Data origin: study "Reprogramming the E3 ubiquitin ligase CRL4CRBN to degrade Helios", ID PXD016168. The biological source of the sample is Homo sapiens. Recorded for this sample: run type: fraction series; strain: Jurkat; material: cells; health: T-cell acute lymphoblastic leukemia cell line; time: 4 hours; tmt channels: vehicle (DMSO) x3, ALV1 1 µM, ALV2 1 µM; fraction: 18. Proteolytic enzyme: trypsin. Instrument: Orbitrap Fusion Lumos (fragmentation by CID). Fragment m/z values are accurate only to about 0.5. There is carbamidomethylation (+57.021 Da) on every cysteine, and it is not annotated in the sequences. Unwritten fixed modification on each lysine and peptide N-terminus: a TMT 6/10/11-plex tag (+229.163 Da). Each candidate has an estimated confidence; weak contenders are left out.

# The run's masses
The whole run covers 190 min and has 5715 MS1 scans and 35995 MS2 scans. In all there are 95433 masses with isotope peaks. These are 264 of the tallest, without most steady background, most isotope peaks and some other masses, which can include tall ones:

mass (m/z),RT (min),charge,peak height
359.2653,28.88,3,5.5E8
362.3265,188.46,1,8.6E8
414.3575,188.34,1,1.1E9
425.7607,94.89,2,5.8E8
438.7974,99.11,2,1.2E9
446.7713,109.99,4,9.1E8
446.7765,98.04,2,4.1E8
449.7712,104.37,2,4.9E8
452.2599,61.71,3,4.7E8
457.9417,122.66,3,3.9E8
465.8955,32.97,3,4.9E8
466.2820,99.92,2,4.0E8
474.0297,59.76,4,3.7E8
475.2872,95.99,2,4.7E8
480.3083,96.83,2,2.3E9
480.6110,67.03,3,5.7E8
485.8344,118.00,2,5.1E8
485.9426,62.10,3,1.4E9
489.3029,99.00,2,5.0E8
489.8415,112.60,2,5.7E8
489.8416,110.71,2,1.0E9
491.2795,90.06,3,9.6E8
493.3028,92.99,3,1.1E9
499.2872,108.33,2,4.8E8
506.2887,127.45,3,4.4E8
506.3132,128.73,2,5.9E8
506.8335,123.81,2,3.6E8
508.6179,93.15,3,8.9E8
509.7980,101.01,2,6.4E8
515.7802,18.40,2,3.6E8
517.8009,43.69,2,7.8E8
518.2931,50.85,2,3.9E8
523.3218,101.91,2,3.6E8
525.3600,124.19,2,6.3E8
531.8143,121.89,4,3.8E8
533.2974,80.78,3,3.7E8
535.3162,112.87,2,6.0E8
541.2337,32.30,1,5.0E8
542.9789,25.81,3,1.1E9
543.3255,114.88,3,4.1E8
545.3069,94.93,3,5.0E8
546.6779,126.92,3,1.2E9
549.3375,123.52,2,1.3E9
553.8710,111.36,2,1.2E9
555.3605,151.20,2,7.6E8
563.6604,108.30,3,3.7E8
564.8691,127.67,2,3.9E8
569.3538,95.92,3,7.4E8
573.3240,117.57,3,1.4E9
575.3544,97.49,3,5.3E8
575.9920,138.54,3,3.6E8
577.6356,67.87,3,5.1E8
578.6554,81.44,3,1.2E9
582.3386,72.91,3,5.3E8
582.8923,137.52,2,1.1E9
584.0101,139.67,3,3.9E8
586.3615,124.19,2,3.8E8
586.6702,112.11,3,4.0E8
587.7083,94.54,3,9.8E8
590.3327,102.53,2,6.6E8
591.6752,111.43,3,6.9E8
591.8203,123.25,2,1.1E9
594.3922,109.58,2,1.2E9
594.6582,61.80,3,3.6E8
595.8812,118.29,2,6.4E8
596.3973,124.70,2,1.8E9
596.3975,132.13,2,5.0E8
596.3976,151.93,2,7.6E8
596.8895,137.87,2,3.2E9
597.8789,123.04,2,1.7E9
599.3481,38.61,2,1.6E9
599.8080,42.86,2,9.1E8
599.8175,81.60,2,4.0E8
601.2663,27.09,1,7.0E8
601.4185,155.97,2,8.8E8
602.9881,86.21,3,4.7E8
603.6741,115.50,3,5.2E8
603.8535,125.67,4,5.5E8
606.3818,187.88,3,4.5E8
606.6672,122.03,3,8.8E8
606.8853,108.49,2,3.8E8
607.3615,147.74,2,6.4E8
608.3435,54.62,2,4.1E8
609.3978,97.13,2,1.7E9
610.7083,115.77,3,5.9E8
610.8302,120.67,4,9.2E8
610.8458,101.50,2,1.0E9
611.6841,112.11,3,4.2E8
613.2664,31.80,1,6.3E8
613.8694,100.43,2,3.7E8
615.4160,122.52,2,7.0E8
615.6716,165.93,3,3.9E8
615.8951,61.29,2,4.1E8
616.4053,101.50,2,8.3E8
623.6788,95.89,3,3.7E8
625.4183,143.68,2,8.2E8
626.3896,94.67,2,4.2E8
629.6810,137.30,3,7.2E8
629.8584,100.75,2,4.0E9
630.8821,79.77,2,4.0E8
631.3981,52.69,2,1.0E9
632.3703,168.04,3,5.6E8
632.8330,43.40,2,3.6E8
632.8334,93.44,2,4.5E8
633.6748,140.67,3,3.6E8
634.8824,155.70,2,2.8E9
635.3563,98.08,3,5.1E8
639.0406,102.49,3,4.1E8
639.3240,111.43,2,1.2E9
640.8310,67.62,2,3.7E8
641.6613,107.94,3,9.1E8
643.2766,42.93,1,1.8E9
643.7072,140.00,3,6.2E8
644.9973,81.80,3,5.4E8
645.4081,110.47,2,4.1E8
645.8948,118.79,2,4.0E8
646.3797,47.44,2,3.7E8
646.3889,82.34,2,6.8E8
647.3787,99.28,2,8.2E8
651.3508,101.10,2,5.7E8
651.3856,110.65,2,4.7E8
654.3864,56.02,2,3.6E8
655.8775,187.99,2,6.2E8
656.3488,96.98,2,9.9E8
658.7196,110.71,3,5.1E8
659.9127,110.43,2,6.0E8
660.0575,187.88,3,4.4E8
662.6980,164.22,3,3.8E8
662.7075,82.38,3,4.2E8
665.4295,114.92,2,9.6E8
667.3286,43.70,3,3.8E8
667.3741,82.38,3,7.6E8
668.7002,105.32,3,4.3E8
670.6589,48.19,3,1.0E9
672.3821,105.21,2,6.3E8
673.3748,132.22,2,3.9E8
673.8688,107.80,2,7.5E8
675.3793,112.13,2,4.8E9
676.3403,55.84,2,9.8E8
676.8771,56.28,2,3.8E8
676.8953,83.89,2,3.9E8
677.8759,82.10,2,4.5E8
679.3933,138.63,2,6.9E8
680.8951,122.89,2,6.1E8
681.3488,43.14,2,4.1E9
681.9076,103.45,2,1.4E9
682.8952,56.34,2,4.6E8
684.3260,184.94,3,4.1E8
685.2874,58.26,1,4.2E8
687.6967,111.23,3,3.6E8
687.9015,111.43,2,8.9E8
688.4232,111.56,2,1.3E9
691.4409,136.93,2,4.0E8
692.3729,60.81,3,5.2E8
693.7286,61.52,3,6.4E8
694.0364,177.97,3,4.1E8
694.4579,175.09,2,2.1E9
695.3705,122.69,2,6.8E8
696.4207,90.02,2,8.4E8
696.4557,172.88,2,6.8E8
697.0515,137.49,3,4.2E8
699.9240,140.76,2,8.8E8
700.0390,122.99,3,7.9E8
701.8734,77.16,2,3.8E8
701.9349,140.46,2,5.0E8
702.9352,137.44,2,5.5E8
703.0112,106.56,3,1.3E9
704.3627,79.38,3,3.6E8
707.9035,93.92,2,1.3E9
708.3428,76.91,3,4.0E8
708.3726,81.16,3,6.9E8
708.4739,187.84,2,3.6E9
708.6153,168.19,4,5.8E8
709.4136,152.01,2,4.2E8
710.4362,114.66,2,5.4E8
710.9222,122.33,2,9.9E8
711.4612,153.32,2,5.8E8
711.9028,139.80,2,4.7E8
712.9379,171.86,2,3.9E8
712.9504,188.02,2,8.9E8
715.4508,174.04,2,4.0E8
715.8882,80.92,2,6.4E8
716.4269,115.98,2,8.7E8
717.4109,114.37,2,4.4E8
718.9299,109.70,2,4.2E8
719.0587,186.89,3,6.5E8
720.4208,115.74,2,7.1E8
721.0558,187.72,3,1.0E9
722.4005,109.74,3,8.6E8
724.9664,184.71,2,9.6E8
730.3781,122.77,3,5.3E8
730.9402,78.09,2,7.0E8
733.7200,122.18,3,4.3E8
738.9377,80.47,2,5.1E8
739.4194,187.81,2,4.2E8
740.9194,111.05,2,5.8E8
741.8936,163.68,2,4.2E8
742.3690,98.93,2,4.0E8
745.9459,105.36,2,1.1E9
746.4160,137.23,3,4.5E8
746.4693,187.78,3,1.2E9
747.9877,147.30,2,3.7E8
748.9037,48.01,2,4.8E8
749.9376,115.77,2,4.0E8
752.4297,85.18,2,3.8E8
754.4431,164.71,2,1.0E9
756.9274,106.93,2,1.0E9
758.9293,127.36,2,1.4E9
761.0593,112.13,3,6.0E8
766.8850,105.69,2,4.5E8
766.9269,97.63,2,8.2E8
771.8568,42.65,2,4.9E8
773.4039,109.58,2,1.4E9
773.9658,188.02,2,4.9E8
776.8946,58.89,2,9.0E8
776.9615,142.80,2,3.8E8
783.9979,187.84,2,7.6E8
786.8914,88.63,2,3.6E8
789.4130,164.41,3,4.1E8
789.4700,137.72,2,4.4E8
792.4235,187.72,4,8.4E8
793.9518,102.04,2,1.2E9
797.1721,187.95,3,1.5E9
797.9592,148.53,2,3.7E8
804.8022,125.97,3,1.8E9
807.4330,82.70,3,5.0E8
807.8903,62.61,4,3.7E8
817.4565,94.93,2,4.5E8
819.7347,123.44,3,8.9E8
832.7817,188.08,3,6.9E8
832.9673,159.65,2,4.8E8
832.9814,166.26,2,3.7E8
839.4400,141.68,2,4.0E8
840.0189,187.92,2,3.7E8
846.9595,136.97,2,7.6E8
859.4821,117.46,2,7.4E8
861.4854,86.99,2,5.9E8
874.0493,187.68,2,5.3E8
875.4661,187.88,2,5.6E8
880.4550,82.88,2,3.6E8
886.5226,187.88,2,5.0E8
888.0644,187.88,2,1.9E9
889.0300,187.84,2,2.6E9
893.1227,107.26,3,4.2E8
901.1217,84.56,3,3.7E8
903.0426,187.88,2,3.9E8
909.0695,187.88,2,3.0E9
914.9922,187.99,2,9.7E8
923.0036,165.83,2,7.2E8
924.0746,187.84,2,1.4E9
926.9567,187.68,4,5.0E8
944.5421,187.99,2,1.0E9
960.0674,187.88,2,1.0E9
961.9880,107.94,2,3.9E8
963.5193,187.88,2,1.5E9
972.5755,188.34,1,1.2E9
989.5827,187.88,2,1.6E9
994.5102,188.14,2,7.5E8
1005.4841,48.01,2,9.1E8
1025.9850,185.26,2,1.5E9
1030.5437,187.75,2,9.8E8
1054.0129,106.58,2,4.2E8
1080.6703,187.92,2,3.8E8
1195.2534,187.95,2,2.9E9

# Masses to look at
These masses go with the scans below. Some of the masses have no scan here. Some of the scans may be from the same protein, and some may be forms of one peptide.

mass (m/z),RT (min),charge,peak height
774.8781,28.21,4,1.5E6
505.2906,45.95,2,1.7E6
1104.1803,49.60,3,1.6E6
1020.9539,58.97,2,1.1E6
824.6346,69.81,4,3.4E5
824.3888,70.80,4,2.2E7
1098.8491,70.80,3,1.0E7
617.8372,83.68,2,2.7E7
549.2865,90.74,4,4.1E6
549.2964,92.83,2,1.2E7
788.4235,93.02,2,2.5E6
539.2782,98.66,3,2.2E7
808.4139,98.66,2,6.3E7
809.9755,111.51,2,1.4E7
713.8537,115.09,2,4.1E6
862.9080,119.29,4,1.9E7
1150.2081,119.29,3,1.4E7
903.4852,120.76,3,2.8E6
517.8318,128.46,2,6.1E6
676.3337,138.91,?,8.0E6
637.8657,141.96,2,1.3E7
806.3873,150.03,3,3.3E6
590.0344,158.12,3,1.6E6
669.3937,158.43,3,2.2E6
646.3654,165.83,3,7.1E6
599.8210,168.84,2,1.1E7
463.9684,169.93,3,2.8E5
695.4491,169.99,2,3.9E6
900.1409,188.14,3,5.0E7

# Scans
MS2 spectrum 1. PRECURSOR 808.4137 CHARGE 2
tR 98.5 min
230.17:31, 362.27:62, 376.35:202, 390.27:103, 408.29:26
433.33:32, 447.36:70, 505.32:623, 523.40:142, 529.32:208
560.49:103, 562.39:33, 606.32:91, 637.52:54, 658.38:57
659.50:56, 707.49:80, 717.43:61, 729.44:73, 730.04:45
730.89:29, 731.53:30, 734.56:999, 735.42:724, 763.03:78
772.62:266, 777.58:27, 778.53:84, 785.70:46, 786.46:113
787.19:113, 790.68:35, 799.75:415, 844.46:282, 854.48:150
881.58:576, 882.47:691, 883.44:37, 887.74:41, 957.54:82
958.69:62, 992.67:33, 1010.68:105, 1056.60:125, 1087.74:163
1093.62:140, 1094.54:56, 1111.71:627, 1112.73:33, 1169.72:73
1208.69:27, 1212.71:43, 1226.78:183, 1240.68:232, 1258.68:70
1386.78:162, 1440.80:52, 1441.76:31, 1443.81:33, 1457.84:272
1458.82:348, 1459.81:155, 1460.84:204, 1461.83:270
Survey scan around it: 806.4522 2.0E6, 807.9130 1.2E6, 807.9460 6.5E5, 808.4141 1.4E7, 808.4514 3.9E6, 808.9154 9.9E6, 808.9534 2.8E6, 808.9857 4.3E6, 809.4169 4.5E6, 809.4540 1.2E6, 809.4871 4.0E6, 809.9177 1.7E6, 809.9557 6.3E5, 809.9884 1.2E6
Potential peptides: {"CDTEFPNFK": "very strong, 99%"}
Protein: Replication protein A 70 kDa DNA-binding subunit (RPA1, P27694)
Peaks accounted for: 362.27 [a1], 376.35 [y1], 390.27 [b1], 505.32 [b2], 523.40 [y2], 606.32 [b3], 637.52 [y3], 707.49 [a4], 734.56 [y4], 799.75 [parent-H2O++], 854.48 [a5], 881.58 [y5], 882.47 [b5], 883.44 [b5 13C], 992.67 [y6-H2O], 1010.68 [y6], 1093.62 [b7], 1094.54 [b7 13C], 1111.71 [y7], 1112.73 [y7 13C], 1208.69 [y8-H2O], 1212.71 [a8], 1226.78 [y8], 1240.68 [b8]

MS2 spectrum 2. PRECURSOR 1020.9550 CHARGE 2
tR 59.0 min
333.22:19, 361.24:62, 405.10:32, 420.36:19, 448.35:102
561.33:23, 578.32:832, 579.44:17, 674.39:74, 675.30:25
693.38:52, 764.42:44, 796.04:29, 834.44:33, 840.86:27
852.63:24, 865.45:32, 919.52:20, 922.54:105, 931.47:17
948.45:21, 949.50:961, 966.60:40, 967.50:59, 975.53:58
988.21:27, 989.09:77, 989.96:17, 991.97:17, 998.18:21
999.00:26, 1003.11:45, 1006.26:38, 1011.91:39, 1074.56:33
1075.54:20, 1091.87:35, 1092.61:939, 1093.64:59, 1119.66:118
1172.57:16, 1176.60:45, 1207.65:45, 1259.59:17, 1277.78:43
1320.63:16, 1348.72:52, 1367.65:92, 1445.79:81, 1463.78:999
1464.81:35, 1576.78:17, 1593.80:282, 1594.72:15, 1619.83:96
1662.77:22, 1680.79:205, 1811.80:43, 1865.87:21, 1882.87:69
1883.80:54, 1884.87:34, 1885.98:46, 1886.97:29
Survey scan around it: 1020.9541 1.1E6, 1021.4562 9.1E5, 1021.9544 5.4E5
Potential peptides: {"MSPECDGLGTADGVCSR": "very strong, 99%"}
Protein: Zinc finger protein 264 (ZNF264, O43296)
Peaks accounted for: 333.22 [a1], 361.24 [b1], 420.36 [a2], 448.35 [b2], 561.33 [y5-NH3], 578.32 [y5], 579.44 [y5 13C], 674.39 [b4], 693.38 [y6], 764.42 [y7], 834.44 [b5], 840.86 [y16++], 865.45 [y8], 922.54 [y9], 931.47 [b6-H2O], 949.50 [b6], 1074.56 [y11-H2O], 1092.61 [y11], 1093.64 [y11 13C], 1119.66 [b8], 1176.60 [b9], 1207.65 [y12], 1259.59 [b10-H2O], 1277.78 [b10], 1348.72 [b11], 1367.65 [y13], 1445.79 [b12-H2O], 1463.78 [b12], 1464.81 [b12 13C], 1576.78 [y15-NH3], 1593.80 [y15], 1594.72 [y15 13C], 1619.83 [b14], 1662.77 [y16-H2O], 1680.79 [y16]

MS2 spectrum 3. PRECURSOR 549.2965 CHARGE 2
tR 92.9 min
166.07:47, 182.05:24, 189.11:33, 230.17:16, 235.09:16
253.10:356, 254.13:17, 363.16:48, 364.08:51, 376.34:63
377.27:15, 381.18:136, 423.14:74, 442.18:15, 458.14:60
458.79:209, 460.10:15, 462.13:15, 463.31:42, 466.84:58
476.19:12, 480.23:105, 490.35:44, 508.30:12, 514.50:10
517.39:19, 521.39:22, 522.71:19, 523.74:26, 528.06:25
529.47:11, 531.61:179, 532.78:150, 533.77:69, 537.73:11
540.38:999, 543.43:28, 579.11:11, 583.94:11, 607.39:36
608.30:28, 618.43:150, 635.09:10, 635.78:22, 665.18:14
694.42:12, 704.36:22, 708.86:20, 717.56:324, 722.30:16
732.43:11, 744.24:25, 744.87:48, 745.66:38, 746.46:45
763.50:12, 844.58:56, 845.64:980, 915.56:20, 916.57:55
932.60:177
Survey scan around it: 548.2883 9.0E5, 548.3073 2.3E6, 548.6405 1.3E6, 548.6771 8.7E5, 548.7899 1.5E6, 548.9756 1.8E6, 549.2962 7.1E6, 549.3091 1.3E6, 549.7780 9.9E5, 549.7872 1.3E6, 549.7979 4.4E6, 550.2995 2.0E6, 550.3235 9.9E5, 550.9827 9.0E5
Potential peptides: {"FLQVQSM(+15.99)": "very strong, 99%"}
Protein: Dedicator of cytokinesis protein 2 (DOCK2, Q92608)
Peaks accounted for: 166.07 [y1], 253.10 [y2], 363.16 [y3-H2O], 364.08 [y3-NH3], 381.18 [y3], 463.31 [y4-NH3], 480.23 [y4], 490.35 [b2], 540.38 [parent-H2O++], 618.43 [b3], 704.36 [y6-NH3], 717.56 [b4], 845.64 [b5], 932.60 [b6]

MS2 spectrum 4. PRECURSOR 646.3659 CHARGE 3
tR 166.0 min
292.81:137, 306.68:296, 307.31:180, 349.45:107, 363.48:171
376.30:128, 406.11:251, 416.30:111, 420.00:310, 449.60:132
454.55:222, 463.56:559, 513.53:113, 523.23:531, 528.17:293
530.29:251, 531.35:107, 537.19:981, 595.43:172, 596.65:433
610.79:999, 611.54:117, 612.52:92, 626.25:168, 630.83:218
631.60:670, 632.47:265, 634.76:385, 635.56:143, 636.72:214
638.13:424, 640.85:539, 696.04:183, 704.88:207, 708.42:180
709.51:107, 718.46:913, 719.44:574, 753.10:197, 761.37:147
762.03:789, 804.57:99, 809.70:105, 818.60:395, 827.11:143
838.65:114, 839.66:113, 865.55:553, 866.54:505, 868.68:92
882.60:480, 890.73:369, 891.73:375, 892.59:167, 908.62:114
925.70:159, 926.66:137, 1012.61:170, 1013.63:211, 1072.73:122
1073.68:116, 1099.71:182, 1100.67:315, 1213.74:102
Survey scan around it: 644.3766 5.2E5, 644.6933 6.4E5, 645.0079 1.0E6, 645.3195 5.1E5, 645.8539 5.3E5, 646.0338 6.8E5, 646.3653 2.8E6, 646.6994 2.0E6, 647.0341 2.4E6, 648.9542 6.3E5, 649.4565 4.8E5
Potential peptides: {"RPEILSFFSTNLQR": "very strong, 99%"}
Protein: Integrator complex subunit 1 (INTS1, Q8N201)
Peaks accounted for: 306.68 [b3++], 363.48 [b4++], 416.30 [y3], 420.00 [b5++], 463.56 [b6++], 530.29 [y4], 531.35 [y4 13C], 537.19 [b7++], 595.43 [b3-NH3], 610.79 [b8++], 631.60 [y5], 632.47 [y5 13C], 640.85 [parent-H2O+++], 704.88 [b10++], 708.42 [b4-NH3], 709.51 [b4-NH3 13C], 718.46 [y6], 761.37 [b11++], 838.65 [b5], 865.55 [y7], 908.62 [b6-NH3], 925.70 [b6], 1012.61 [y8], 1072.73 [b7], 1099.71 [y9]

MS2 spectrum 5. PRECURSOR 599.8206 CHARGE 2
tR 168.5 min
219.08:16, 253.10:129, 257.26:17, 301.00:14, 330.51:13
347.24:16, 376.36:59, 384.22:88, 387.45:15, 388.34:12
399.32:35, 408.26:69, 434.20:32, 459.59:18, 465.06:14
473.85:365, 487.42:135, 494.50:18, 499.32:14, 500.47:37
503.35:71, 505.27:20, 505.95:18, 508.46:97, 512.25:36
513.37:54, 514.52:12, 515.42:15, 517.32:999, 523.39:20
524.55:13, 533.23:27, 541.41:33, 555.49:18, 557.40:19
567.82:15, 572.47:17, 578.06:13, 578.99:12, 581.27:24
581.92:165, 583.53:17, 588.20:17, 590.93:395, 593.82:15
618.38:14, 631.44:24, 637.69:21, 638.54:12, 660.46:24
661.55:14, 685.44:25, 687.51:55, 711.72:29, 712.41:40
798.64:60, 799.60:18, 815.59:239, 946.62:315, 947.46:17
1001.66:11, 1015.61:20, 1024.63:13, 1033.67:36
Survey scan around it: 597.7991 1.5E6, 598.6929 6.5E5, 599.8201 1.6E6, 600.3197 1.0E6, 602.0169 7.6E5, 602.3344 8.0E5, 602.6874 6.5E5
Potential peptides: {"ASVLSQMSF": "very strong, 99%"}
Protein: Dedicator of cytokinesis protein 2 (DOCK2, Q92608)
Peaks accounted for: 253.10 [y2], 384.22 [y3], 487.42 [b3], 512.25 [y4], 581.27 [y5-H2O], 590.93 [parent-H2O++], 687.51 [b5], 712.41 [y6], 798.64 [b6-NH3], 799.60 [b6-NH3 13C], 815.59 [b6], 946.62 [b7], 947.46 [b7 13C], 1015.61 [b8-H2O], 1033.67 [b8]

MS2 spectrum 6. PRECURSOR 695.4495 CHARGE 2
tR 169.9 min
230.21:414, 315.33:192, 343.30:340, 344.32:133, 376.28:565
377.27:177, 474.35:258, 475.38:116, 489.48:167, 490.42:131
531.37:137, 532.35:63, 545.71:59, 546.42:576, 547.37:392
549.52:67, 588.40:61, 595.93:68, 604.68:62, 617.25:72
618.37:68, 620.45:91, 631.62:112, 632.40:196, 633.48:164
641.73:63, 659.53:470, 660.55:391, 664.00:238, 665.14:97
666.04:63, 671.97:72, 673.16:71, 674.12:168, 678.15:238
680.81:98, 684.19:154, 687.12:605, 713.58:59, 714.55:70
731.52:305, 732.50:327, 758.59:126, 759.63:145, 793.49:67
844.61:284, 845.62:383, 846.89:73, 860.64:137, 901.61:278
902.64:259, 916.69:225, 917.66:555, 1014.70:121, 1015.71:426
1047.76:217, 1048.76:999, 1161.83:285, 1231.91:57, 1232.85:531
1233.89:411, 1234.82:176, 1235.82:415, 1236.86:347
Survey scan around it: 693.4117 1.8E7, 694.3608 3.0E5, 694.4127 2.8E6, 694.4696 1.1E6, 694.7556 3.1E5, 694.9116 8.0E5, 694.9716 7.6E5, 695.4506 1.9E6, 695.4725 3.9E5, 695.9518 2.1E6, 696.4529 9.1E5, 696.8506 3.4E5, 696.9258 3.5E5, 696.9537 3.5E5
Potential peptides: {"IMGTVLGIK": "very strong, 99%"}
Protein: Mitogen-activated protein kinase kinase kinase 4 (MAP3K4, Q9Y6R4)
Peaks accounted for: 315.33 [a1], 343.30 [b1], 376.28 [y1], 377.27 [y1 13C], 474.35 [b2], 489.48 [y2], 531.37 [b3], 532.35 [b3 13C], 546.42 [y3], 632.40 [b4], 659.53 [y4], 713.58 [b5-H2O], 714.55 [b5-NH3], 731.52 [b5], 758.59 [y5], 844.61 [b6], 901.61 [b7], 916.69 [y7], 1014.70 [b8], 1047.76 [y8]

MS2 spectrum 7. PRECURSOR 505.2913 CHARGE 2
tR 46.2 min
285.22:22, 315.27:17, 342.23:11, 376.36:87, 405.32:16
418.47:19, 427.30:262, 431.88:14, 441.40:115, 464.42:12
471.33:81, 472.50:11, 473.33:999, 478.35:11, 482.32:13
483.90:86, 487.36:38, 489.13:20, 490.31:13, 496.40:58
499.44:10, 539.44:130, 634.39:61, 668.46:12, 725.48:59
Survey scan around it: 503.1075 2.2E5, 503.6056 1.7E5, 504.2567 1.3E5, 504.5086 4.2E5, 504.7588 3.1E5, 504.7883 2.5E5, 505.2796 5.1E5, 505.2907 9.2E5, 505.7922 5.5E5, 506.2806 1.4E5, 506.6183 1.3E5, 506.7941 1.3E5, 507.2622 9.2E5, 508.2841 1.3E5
Potential peptides: {"LHGPSNR": "moderate, 70%"}
Protein: a variant or close relative of GTPase-activating protein and VPS9 domain-containing protein 1 (GAPVD1, Q14C86), if the peptide is right
Peaks accounted for: 376.36 [y3], 473.33 [y4], 496.40 [parent-H2O++], 634.39 [b4]

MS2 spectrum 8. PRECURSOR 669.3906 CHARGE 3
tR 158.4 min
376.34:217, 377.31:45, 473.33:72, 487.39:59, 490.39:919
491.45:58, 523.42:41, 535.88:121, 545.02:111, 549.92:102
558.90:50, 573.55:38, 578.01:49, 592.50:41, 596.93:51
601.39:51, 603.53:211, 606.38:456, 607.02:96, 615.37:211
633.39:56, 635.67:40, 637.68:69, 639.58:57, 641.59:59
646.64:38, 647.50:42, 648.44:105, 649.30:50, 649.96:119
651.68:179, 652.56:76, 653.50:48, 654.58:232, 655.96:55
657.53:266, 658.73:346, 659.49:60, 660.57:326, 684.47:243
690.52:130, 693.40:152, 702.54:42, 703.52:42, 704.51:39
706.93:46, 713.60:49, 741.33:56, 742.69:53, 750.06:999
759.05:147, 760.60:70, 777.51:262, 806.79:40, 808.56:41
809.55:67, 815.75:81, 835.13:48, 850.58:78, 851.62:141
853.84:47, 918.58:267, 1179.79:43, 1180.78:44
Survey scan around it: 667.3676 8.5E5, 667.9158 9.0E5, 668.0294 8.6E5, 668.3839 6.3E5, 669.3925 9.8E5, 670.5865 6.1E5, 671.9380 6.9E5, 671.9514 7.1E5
Potential peptides: {"VDLTPYPTISSINK": "very strong, 99%"}
Protein: Maleylacetoacetate isomerase (GSTZ1, O43708)
Peaks accounted for: 376.34 [y1], 377.31 [y1 13C], 473.33 [y2-NH3], 490.39 [y2], 491.45 [y2 13C], 535.88 [y8-H2O++], 545.02 [y8++], 549.92 [b8-H2O++], 558.90 [b8++], 603.53 [y3], 606.38 [b9-H2O++], 615.37 [b9++], 649.96 [b10-H2O++], 658.73 [b10++], 690.52 [y4], 693.40 [b11-H2O++], 702.54 [b11++], 750.06 [b12-H2O++], 759.05 [b12++], 777.51 [y5], 918.58 [b6]

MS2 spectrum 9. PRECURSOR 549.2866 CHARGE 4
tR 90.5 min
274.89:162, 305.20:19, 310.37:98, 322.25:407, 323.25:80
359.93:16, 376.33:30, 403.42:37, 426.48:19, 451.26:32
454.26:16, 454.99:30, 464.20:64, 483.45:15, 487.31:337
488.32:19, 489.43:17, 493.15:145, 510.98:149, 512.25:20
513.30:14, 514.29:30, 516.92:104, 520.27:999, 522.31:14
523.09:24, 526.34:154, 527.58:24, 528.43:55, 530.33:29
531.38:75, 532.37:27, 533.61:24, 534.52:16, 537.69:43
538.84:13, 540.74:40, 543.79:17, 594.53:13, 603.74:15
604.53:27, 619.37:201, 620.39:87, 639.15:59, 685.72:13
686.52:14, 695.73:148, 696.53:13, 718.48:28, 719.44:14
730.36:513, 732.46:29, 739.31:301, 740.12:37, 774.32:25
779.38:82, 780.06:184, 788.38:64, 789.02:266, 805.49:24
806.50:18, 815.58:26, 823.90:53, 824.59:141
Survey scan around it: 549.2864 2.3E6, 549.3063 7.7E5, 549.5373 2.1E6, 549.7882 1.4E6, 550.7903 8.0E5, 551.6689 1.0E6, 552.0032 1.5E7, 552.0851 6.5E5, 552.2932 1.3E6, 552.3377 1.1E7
Potential peptides: {"EEWHGHVTALSVAPEFR": "very strong, 99%"}
Protein: N-alpha-acetyltransferase 20 (NAA20, P61599)
Peaks accounted for: 274.89 [y4++], 310.37 [y5++], 322.25 [y2], 451.26 [y3], 493.15 [b11+++], 526.34 [b12+++], 530.33 [y4-H2O], 619.37 [y5], 620.39 [y5 13C], 695.73 [b10++], 718.48 [y6], 719.44 [y6 13C], 739.31 [b11++], 779.38 [b12-H2O++], 805.49 [y7], 823.90 [b13++]

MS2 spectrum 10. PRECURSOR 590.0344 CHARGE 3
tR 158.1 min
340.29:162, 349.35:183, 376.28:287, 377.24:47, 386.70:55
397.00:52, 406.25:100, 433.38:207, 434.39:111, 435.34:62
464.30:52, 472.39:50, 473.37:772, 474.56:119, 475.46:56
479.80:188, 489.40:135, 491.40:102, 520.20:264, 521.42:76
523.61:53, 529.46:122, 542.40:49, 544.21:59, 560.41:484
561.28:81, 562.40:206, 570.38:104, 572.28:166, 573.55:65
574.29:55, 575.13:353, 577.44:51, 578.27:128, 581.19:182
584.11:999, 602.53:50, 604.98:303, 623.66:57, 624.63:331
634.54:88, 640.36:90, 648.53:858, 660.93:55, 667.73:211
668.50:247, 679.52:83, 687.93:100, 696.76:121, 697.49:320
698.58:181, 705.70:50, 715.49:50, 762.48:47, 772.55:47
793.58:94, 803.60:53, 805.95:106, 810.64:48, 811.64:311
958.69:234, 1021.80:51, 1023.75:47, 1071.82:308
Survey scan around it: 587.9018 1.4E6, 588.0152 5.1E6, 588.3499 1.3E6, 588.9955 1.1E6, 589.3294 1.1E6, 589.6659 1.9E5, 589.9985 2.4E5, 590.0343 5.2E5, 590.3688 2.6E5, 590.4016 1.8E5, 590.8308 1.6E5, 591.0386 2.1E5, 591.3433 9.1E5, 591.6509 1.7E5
Potential peptides: {"QNLLIFLHSPK": "very strong, 99%"}
Protein: KICSTOR complex protein SZT2 (SZT2, Q5T011)
Peaks accounted for: 349.35 [y4++], 376.28 [y1], 377.24 [y1 13C], 406.25 [b5++ or y5++], 472.39 [b2], 473.37 [y2], 474.56 [y2 13C], 542.40 [y3-H2O], 560.41 [y3], 561.28 [y3 13C], 584.11 [parent-H2O+++], 604.98 [b8++], 648.53 [b9++], 679.52 [y4-H2O], 697.49 [y4], 793.58 [b5-H2O or y5-NH3], 810.64 [y5], 811.64 [b5], 958.69 [b6], 1071.82 [b7]

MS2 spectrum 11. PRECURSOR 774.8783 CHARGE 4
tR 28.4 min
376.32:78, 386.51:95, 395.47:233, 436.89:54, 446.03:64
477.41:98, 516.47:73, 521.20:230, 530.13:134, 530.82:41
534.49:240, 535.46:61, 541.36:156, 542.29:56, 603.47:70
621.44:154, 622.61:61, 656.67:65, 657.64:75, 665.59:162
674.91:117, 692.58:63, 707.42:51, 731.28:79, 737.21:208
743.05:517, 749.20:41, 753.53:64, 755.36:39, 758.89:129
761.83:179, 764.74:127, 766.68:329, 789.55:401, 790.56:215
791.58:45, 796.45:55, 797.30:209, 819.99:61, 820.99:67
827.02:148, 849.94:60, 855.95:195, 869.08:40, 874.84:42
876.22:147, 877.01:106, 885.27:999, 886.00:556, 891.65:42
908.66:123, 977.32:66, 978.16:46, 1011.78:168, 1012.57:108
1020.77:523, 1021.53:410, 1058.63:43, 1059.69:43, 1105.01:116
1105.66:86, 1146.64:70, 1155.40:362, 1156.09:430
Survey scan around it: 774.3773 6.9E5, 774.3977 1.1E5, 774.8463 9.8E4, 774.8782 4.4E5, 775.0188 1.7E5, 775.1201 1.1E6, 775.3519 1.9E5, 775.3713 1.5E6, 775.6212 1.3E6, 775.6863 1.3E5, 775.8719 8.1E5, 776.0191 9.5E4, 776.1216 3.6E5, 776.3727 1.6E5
Potential peptides: no reliable match

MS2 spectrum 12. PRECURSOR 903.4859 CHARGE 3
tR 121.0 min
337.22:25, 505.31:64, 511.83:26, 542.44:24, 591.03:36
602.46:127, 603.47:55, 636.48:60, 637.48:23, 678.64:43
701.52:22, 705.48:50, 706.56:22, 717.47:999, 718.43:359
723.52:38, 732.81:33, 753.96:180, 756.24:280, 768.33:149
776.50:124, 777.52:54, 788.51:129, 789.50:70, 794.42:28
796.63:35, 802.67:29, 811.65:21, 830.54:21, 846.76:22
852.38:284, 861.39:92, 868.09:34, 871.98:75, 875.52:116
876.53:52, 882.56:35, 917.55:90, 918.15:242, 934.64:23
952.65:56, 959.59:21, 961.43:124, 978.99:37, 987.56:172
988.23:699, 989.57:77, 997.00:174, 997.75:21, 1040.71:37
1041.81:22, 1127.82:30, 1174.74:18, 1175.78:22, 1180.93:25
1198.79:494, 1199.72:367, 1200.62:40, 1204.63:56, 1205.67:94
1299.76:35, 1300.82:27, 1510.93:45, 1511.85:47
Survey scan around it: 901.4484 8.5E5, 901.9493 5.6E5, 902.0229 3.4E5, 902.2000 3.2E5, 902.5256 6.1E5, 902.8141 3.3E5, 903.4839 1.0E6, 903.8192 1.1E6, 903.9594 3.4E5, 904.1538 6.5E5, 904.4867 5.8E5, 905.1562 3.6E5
Potential peptides: {"ALQGPSGSLSAPPAASVISAPPSSSSR": "strong, 90%"}
Protein: 7SK snRNA methylphosphate capping enzyme (MEPCE, Q7L2J0)
Peaks accounted for: 505.31 [y5-H2O], 542.44 [b3], 602.46 [y6-H2O], 603.47 [y6-H2O 13C], 717.47 [y7], 718.43 [y7 13C], 723.52 [b14-H2O++], 756.24 [y16++], 768.33 [b15++], 788.51 [y8], 789.50 [y8 13C], 802.67 [b16-H2O++], 811.65 [b16++], 852.38 [b17-H2O++], 861.39 [b17++], 875.52 [y9], 876.53 [y9 13C], 882.56 [y19-H2O++], 917.55 [b18++], 961.43 [b19++], 987.56 [b20-H2O++], 997.00 [b20++], 1040.71 [b9], 1041.81 [b9 13C], 1127.82 [b10], 1174.74 [y12], 1198.79 [b11], 1199.72 [b11 13C], 1204.63 [y26++], 1299.76 [y14-NH3], 1300.82 [y14-NH3 13C], 1510.93 [y16], 1511.85 [y16 13C]

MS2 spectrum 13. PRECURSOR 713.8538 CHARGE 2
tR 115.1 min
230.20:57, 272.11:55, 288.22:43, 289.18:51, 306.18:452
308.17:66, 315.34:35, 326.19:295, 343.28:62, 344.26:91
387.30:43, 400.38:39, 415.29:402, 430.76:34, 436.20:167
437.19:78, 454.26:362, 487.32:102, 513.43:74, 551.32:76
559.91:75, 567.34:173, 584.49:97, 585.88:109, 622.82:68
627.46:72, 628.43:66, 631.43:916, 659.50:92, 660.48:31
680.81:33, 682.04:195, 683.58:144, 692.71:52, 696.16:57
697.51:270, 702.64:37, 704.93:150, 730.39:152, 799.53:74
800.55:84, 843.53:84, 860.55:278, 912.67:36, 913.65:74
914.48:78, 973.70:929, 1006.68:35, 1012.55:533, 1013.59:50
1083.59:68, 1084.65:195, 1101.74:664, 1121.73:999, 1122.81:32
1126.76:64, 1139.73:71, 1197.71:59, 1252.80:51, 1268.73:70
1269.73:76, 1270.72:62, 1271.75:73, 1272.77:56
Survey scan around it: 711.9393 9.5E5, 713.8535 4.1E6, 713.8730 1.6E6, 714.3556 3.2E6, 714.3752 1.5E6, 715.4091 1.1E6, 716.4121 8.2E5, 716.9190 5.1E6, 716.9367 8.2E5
Potential peptides: {"NAPGQYIQCF": "very strong, 99%"}
Protein: Dedicator of cytokinesis protein 2 (DOCK2, Q92608)
Peaks accounted for: 308.17 [y2-H2O], 326.19 [y2], 344.26 [b1], 387.30 [a2], 415.29 [b2], 436.20 [y3-H2O], 454.26 [y3], 551.32 [b4-H2O], 567.34 [y4], 697.51 [b5], 704.93 [parent-H2O++], 730.39 [y5], 843.53 [b6-NH3], 860.55 [b6], 973.70 [b7], 1012.55 [y8], 1013.59 [y8 13C], 1084.65 [b8-NH3], 1101.74 [b8]

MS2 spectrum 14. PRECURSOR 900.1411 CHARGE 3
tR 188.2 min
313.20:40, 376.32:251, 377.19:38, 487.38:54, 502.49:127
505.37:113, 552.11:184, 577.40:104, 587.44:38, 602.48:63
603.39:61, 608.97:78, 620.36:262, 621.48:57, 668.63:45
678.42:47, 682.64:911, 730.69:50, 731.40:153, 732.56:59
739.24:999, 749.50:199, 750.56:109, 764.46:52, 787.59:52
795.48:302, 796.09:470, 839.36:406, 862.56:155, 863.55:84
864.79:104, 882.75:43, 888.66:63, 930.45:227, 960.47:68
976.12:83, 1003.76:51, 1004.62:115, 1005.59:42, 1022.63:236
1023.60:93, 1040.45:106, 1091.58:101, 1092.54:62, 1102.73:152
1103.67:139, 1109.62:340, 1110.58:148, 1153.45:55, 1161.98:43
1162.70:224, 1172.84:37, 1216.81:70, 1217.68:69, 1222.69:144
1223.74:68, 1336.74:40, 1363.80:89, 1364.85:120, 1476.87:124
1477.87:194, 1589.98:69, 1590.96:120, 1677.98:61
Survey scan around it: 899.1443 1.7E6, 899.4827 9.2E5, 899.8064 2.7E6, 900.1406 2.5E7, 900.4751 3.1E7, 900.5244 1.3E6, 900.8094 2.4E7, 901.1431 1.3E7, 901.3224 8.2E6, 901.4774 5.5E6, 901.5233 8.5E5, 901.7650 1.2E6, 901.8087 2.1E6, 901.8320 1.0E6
Potential peptides: {"VFTPEEAVNFILSCLEDEK": "very strong, 99%"}
Protein: Integrin-linked kinase-associated serine/threonine phosphatase 2C (ILKAP, Q9H0C8)
Peaks accounted for: 376.32 [y1], 377.19 [y1 13C], 487.38 [y2-H2O], 502.49 [b7++], 505.37 [y2], 552.11 [b8++], 577.40 [b3], 602.48 [y3-H2O], 608.97 [b9++], 620.36 [y3], 621.48 [y3 13C], 668.63 [y9++], 682.64 [b10++], 731.40 [y4-H2O], 732.56 [y4-H2O 13C], 739.24 [b11++], 749.50 [y4], 750.56 [y4 13C], 795.48 [b12++], 839.36 [b13++], 862.56 [y5], 863.55 [y5 13C], 1022.63 [y6], 1023.60 [y6 13C], 1040.45 [b16++], 1091.58 [y7-H2O], 1102.73 [b8], 1109.62 [y7], 1110.58 [y7 13C], 1216.81 [b9], 1222.69 [y8], 1223.74 [y8 13C], 1363.80 [b10], 1476.87 [b11], 1589.98 [b12], 1677.98 [y12-H2O]

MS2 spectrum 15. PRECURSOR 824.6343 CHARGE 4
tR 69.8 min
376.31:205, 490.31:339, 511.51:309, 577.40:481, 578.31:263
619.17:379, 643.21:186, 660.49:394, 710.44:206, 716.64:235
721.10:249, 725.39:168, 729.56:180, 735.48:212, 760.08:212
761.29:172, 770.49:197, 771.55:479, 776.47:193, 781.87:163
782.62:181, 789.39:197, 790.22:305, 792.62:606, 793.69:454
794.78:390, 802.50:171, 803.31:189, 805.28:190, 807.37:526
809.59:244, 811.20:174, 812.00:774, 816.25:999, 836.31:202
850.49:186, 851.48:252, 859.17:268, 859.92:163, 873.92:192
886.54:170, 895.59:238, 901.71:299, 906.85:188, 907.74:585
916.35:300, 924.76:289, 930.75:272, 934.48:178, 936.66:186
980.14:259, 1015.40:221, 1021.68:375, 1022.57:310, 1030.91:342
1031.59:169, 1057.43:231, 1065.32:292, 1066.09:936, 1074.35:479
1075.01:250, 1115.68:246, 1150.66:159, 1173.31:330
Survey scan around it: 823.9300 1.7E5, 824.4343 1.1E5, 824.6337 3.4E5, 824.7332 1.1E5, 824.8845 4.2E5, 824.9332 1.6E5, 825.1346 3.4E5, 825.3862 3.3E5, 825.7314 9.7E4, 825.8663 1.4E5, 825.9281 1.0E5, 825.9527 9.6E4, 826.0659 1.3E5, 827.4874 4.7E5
Potential peptides: {"ADMLCNSQSN(+0.98)DILQHQGSNCGGTSNK": "very weak, 30%", "ADMLCN(+0.98)SQSNDILQHQGSNCGGTSNK": "very weak, 30%", "ADMLCNSQ(+0.98)SNDILQHQGSNCGGTSNK": "very weak, 20%"}
These differ only in where the modification sits.
Protein: Gamma-taxilin (TXLNG, Q9NUQ3), if the peptide is right
Peaks accounted for under the best match: 376.31 [y1], 490.31 [y2], 577.40 [y3], 660.49 [b4], 716.64 [y18+++], 735.48 [y5], 792.62 [y6], 802.50 [y13++ or b5-H2O], 859.17 [y14++], 934.48 [b6], 1021.68 [b7], 1022.57 [b7 13C], 1030.91 [y17++], 1074.35 [y18++], 1115.68 [b18++]

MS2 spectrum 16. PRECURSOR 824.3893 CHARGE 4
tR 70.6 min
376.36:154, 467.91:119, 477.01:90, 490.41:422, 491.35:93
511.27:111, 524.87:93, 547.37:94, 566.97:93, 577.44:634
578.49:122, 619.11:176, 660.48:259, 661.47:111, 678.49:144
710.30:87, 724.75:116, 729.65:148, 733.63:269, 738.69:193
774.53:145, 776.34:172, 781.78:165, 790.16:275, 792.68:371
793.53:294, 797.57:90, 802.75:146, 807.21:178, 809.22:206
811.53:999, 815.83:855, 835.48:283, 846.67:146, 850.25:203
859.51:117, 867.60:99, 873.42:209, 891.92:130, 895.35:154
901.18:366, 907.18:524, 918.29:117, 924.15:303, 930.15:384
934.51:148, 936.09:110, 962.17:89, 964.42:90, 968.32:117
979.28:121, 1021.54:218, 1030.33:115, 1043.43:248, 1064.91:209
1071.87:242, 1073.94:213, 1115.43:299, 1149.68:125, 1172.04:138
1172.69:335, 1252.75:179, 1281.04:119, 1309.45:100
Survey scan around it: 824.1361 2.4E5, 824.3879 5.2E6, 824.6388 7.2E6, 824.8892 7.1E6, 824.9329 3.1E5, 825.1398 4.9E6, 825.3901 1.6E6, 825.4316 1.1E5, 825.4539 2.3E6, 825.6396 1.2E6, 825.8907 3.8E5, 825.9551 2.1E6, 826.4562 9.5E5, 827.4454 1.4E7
Potential peptides: {"ADMLCNSQSNDILQHQGSNCGGTSNK": "very strong, 99%"}
Protein: Gamma-taxilin (TXLNG, Q9NUQ3)
Peaks accounted for: 376.36 [y1], 477.01 [y7++], 490.41 [y2], 491.35 [y2 13C], 547.37 [b3], 577.44 [y3], 578.49 [y3 13C], 660.48 [b4], 678.49 [y4], 774.53 [y6-H2O], 792.68 [y6], 802.75 [y13++], 846.67 [b13++], 934.51 [b6], 979.28 [b15++], 1021.54 [b7], 1030.33 [y17++], 1071.87 [b17++], 1115.43 [b18++], 1149.68 [b8], 1172.04 [b19++ or y20-H2O++], 1309.45 [b22++ or y22-H2O++]

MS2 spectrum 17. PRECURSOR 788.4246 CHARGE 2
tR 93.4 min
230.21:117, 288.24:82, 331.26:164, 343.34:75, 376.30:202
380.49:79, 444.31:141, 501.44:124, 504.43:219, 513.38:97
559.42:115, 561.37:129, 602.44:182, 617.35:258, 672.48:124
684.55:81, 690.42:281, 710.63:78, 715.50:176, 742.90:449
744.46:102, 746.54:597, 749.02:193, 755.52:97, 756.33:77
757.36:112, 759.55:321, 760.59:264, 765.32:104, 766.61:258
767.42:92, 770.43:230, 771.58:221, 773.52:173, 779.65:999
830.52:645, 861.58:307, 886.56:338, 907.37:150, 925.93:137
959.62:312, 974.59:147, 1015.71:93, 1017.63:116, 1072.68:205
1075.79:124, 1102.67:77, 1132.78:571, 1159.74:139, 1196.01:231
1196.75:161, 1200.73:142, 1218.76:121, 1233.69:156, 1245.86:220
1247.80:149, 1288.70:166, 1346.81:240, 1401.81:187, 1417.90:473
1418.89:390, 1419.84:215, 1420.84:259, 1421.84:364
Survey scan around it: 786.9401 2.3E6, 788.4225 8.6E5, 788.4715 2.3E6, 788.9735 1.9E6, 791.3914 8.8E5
Potential peptides: {"SLELVDESGEIR": "strong, 95%"}
Protein: Replication protein A 70 kDa DNA-binding subunit (RPA1, P27694)
Peaks accounted for: 288.24 [y2], 559.42 [b3], 561.37 [y5], 672.48 [b4], 690.42 [y6], 779.65 [parent-H2O++], 886.56 [b6], 1015.71 [b7], 1017.63 [y9], 1102.67 [b8], 1159.74 [b9], 1288.70 [b10], 1401.81 [b11]

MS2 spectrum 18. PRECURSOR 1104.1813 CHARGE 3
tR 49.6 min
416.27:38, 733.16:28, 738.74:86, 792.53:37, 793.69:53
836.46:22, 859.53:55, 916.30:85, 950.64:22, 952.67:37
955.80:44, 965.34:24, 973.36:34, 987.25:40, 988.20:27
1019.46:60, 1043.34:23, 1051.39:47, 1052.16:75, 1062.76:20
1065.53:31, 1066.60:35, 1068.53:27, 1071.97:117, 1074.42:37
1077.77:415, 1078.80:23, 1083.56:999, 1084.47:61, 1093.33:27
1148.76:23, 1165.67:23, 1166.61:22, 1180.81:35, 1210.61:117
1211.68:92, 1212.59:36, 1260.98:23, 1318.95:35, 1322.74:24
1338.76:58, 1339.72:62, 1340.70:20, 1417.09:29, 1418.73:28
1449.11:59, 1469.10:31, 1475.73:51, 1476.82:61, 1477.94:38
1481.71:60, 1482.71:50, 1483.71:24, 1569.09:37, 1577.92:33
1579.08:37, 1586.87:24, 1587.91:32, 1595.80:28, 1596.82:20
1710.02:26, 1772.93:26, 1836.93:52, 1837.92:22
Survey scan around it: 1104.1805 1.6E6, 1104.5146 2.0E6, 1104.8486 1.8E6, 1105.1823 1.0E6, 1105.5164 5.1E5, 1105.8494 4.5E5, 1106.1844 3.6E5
Potential peptides: {"ADM(+15.99)LCNSQSNDILQHQGSNCGGTSNK": "strong, 90%"}
Protein: Gamma-taxilin (TXLNG, Q9NUQ3)
Peaks accounted for: 416.27 [b2], 738.74 [y12++], 792.53 [y6], 836.46 [b5], 1019.46 [b7-H2O], 1066.60 [y8], 1165.67 [b8], 1210.61 [y10], 1211.68 [y10 13C], 1338.76 [y11], 1475.73 [y12], 1481.71 [b11], 1482.71 [b11 13C]

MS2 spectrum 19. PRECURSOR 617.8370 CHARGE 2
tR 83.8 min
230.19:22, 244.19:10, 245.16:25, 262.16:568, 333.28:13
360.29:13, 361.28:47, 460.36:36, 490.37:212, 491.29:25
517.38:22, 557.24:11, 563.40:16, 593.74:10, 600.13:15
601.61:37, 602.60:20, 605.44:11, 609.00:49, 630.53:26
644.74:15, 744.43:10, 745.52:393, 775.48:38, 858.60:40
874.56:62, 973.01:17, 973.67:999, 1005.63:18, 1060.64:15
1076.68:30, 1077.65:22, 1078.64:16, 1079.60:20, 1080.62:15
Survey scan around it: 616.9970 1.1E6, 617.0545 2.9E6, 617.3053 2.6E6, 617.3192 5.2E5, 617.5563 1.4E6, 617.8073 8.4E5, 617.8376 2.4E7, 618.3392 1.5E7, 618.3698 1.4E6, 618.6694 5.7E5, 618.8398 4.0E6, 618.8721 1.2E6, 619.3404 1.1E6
Potential peptides: {"MVGLDIDSR": "very strong, 99%"}
Protein: 7SK snRNA methylphosphate capping enzyme (MEPCE, Q7L2J0)
Peaks accounted for: 245.16 [y2-NH3], 262.16 [y2], 333.28 [a1], 361.28 [b1], 460.36 [b2], 490.37 [y4], 491.29 [y4 13C], 517.38 [b3], 609.00 [parent-H2O++], 630.53 [b4], 745.52 [b5], 775.48 [y7], 858.60 [b6], 874.56 [y8], 973.67 [b7], 1060.64 [b8]

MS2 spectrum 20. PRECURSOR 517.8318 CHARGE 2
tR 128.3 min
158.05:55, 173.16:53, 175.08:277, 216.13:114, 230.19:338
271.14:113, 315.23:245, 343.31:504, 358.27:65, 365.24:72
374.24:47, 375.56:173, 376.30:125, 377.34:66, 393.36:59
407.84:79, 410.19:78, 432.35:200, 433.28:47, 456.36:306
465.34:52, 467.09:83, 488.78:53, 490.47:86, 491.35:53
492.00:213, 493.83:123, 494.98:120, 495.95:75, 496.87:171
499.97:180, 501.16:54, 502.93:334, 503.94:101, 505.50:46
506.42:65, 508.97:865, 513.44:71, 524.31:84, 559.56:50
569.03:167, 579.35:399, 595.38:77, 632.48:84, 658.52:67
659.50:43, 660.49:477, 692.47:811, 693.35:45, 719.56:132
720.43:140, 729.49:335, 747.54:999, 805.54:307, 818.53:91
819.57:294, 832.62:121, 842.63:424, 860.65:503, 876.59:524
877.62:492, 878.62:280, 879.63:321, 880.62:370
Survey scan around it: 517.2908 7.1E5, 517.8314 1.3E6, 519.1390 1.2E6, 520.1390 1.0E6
Potential peptides: {"LIGFSIR": "very strong, 99%"}
Protein: Dedicator of cytokinesis protein 2 (DOCK2, Q92608)
Peaks accounted for: 158.05 [y1-NH3], 175.08 [y1], 271.14 [y2-NH3], 315.23 [a1], 343.31 [b1], 358.27 [y3-NH3], 456.36 [b2], 508.97 [parent-H2O++], 513.44 [b3], 579.35 [y5], 632.48 [a4], 660.49 [b4], 692.47 [y6], 693.35 [y6 13C], 719.56 [a5], 729.49 [b5-H2O], 747.54 [b5], 832.62 [a6], 842.63 [b6-H2O], 860.65 [b6]

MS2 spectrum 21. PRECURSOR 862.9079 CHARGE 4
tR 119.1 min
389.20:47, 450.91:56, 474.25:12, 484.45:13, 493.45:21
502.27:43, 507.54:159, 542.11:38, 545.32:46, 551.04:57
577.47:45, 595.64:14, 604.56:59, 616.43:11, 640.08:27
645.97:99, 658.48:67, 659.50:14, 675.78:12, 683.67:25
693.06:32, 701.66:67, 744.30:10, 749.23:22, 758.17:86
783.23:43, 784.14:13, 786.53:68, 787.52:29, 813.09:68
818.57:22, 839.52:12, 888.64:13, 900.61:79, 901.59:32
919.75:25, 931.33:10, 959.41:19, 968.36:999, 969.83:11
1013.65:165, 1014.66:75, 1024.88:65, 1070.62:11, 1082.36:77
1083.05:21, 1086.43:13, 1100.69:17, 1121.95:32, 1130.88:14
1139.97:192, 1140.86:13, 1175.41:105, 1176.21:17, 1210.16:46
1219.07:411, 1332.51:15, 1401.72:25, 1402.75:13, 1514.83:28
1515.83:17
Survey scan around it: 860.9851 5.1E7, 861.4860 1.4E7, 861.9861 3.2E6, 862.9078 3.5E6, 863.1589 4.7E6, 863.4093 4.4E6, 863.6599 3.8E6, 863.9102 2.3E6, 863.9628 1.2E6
Potential peptides: {"DEALQNISADDLPDSASQAAHPQDSAFSYR": "very strong, 99%"}
Protein: GTPase-activating protein and VPS9 domain-containing protein 1 (GAPVD1, Q14C86)
Peaks accounted for: 507.54 [b7++], 545.32 [b3], 604.56 [y10++], 645.97 [y18+++], 658.48 [b4], 659.50 [b4 13C], 758.17 [b12++], 786.53 [b5], 787.52 [b5 13C], 818.57 [y15++], 900.61 [b6], 901.59 [b6 13C], 919.75 [y17++], 968.36 [y18++], 1013.65 [b7], 1014.66 [b7 13C], 1070.62 [y9], 1082.36 [y20++], 1100.69 [b8], 1139.97 [y21++], 1175.41 [y22++], 1401.72 [b11], 1402.75 [b11 13C], 1514.83 [b12], 1515.83 [b12 13C]

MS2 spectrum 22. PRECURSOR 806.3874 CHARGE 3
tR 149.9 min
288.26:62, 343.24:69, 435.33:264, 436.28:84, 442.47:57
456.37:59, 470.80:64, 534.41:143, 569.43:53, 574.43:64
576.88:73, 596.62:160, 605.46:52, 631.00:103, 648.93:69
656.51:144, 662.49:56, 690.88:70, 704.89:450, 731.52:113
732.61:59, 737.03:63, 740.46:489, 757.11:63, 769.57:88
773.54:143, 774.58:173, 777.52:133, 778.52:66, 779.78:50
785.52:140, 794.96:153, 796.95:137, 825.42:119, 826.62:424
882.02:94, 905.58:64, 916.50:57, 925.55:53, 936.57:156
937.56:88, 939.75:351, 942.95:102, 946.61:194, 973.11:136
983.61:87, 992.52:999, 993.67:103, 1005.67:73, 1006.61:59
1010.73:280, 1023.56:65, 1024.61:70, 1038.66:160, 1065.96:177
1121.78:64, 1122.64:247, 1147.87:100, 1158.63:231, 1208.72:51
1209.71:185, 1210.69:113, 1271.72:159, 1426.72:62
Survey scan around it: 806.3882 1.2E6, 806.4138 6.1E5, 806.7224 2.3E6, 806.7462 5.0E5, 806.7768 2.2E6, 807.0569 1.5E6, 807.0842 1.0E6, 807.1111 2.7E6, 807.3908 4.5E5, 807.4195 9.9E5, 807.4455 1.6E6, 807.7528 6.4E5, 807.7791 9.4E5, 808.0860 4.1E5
Potential peptides: {"EGEEVYSWSESQDQVFLR": "very strong, 99%"}
Protein: Integrator complex subunit 1 (INTS1, Q8N201)
Peaks accounted for: 288.26 [y2], 435.33 [y3], 436.28 [y3 13C], 534.41 [y4], 648.93 [b9++], 662.49 [y5], 757.11 [b11++], 773.54 [b5], 777.52 [y6], 778.52 [y6 13C], 905.58 [y7], 936.57 [b6], 937.56 [b6 13C], 992.52 [y8], 993.67 [y8 13C], 1023.56 [b7], 1065.96 [b16++], 1121.78 [y9], 1208.72 [y10], 1209.71 [b8], 1210.69 [b8 13C]

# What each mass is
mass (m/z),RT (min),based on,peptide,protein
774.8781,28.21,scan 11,unknown,-
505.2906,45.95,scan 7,LHGPSNR (uncertain),"a variant or close relative of GAPVD1, if the peptide is right"
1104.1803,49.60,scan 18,ADM(+15.99)LCNSQSNDILQHQGSNCGGTSNK,TXLNG
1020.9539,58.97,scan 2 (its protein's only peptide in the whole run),MSPECDGLGTADGVCSR,ZNF264 (rests on one peptide)
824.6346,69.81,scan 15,ADMLCNSQSN(+0.98)DILQHQGSNCGGTSNK (only a guess),"TXLNG, if the peptide is right"
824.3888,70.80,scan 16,ADMLCNSQSNDILQHQGSNCGGTSNK,TXLNG
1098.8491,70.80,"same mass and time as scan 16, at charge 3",ADMLCNSQSNDILQHQGSNCGGTSNK,TXLNG
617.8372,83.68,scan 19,MVGLDIDSR,MEPCE
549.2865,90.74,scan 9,EEWHGHVTALSVAPEFR,NAA20
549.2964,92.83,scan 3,FLQVQSM(+15.99),DOCK2
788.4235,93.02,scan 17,SLELVDESGEIR,RPA1
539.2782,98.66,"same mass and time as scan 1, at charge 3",CDTEFPNFK,RPA1
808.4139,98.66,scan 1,CDTEFPNFK,RPA1
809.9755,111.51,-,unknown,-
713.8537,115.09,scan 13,NAPGQYIQCF,DOCK2
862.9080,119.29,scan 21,DEALQNISADDLPDSASQAAHPQDSAFSYR,GAPVD1
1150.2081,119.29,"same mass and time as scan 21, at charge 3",DEALQNISADDLPDSASQAAHPQDSAFSYR,GAPVD1
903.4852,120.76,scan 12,ALQGPSGSLSAPPAASVISAPPSSSSR,MEPCE
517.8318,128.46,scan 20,LIGFSIR,DOCK2
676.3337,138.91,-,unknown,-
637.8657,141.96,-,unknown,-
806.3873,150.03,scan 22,EGEEVYSWSESQDQVFLR,INTS1
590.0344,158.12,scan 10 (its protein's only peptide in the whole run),QNLLIFLHSPK,SZT2 (rests on one peptide)
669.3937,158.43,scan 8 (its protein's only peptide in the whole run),VDLTPYPTISSINK,GSTZ1 (rests on one peptide)
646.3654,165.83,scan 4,RPEILSFFSTNLQR,INTS1
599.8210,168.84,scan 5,ASVLSQMSF,DOCK2
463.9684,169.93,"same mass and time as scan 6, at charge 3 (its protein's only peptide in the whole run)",IMGTVLGIK,MAP3K4 (rests on one peptide)
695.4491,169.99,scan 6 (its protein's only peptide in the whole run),IMGTVLGIK,MAP3K4 (rests on one peptide)
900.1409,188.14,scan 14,VFTPEEAVNFILSCLEDEK,ILKAP

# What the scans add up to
- Scans 1 and 17: 2 peptides of Replication protein A 70 kDa DNA-binding subunit (RPA1, P27694). These scans cover residues 223-234 and 503-511 of its 616 residues.
- Scans 3, 5, 13 and 20: 4 peptides of Dedicator of cytokinesis protein 2 (DOCK2, Q92608). These scans cover residues 114-120, 1065-1071, 1400-1409 and 1745-1753 of its 1830 residues.
- Scans 4 and 22: 2 peptides of Integrator complex subunit 1 (INTS1, Q8N201). These scans cover residues 1136-1153 and 2077-2090 of its 2190 residues.
- Scans 12 and 19: 2 peptides of 7SK snRNA methylphosphate capping enzyme (MEPCE, Q7L2J0). These scans cover residues 335-361 and 470-478 of its 689 residues.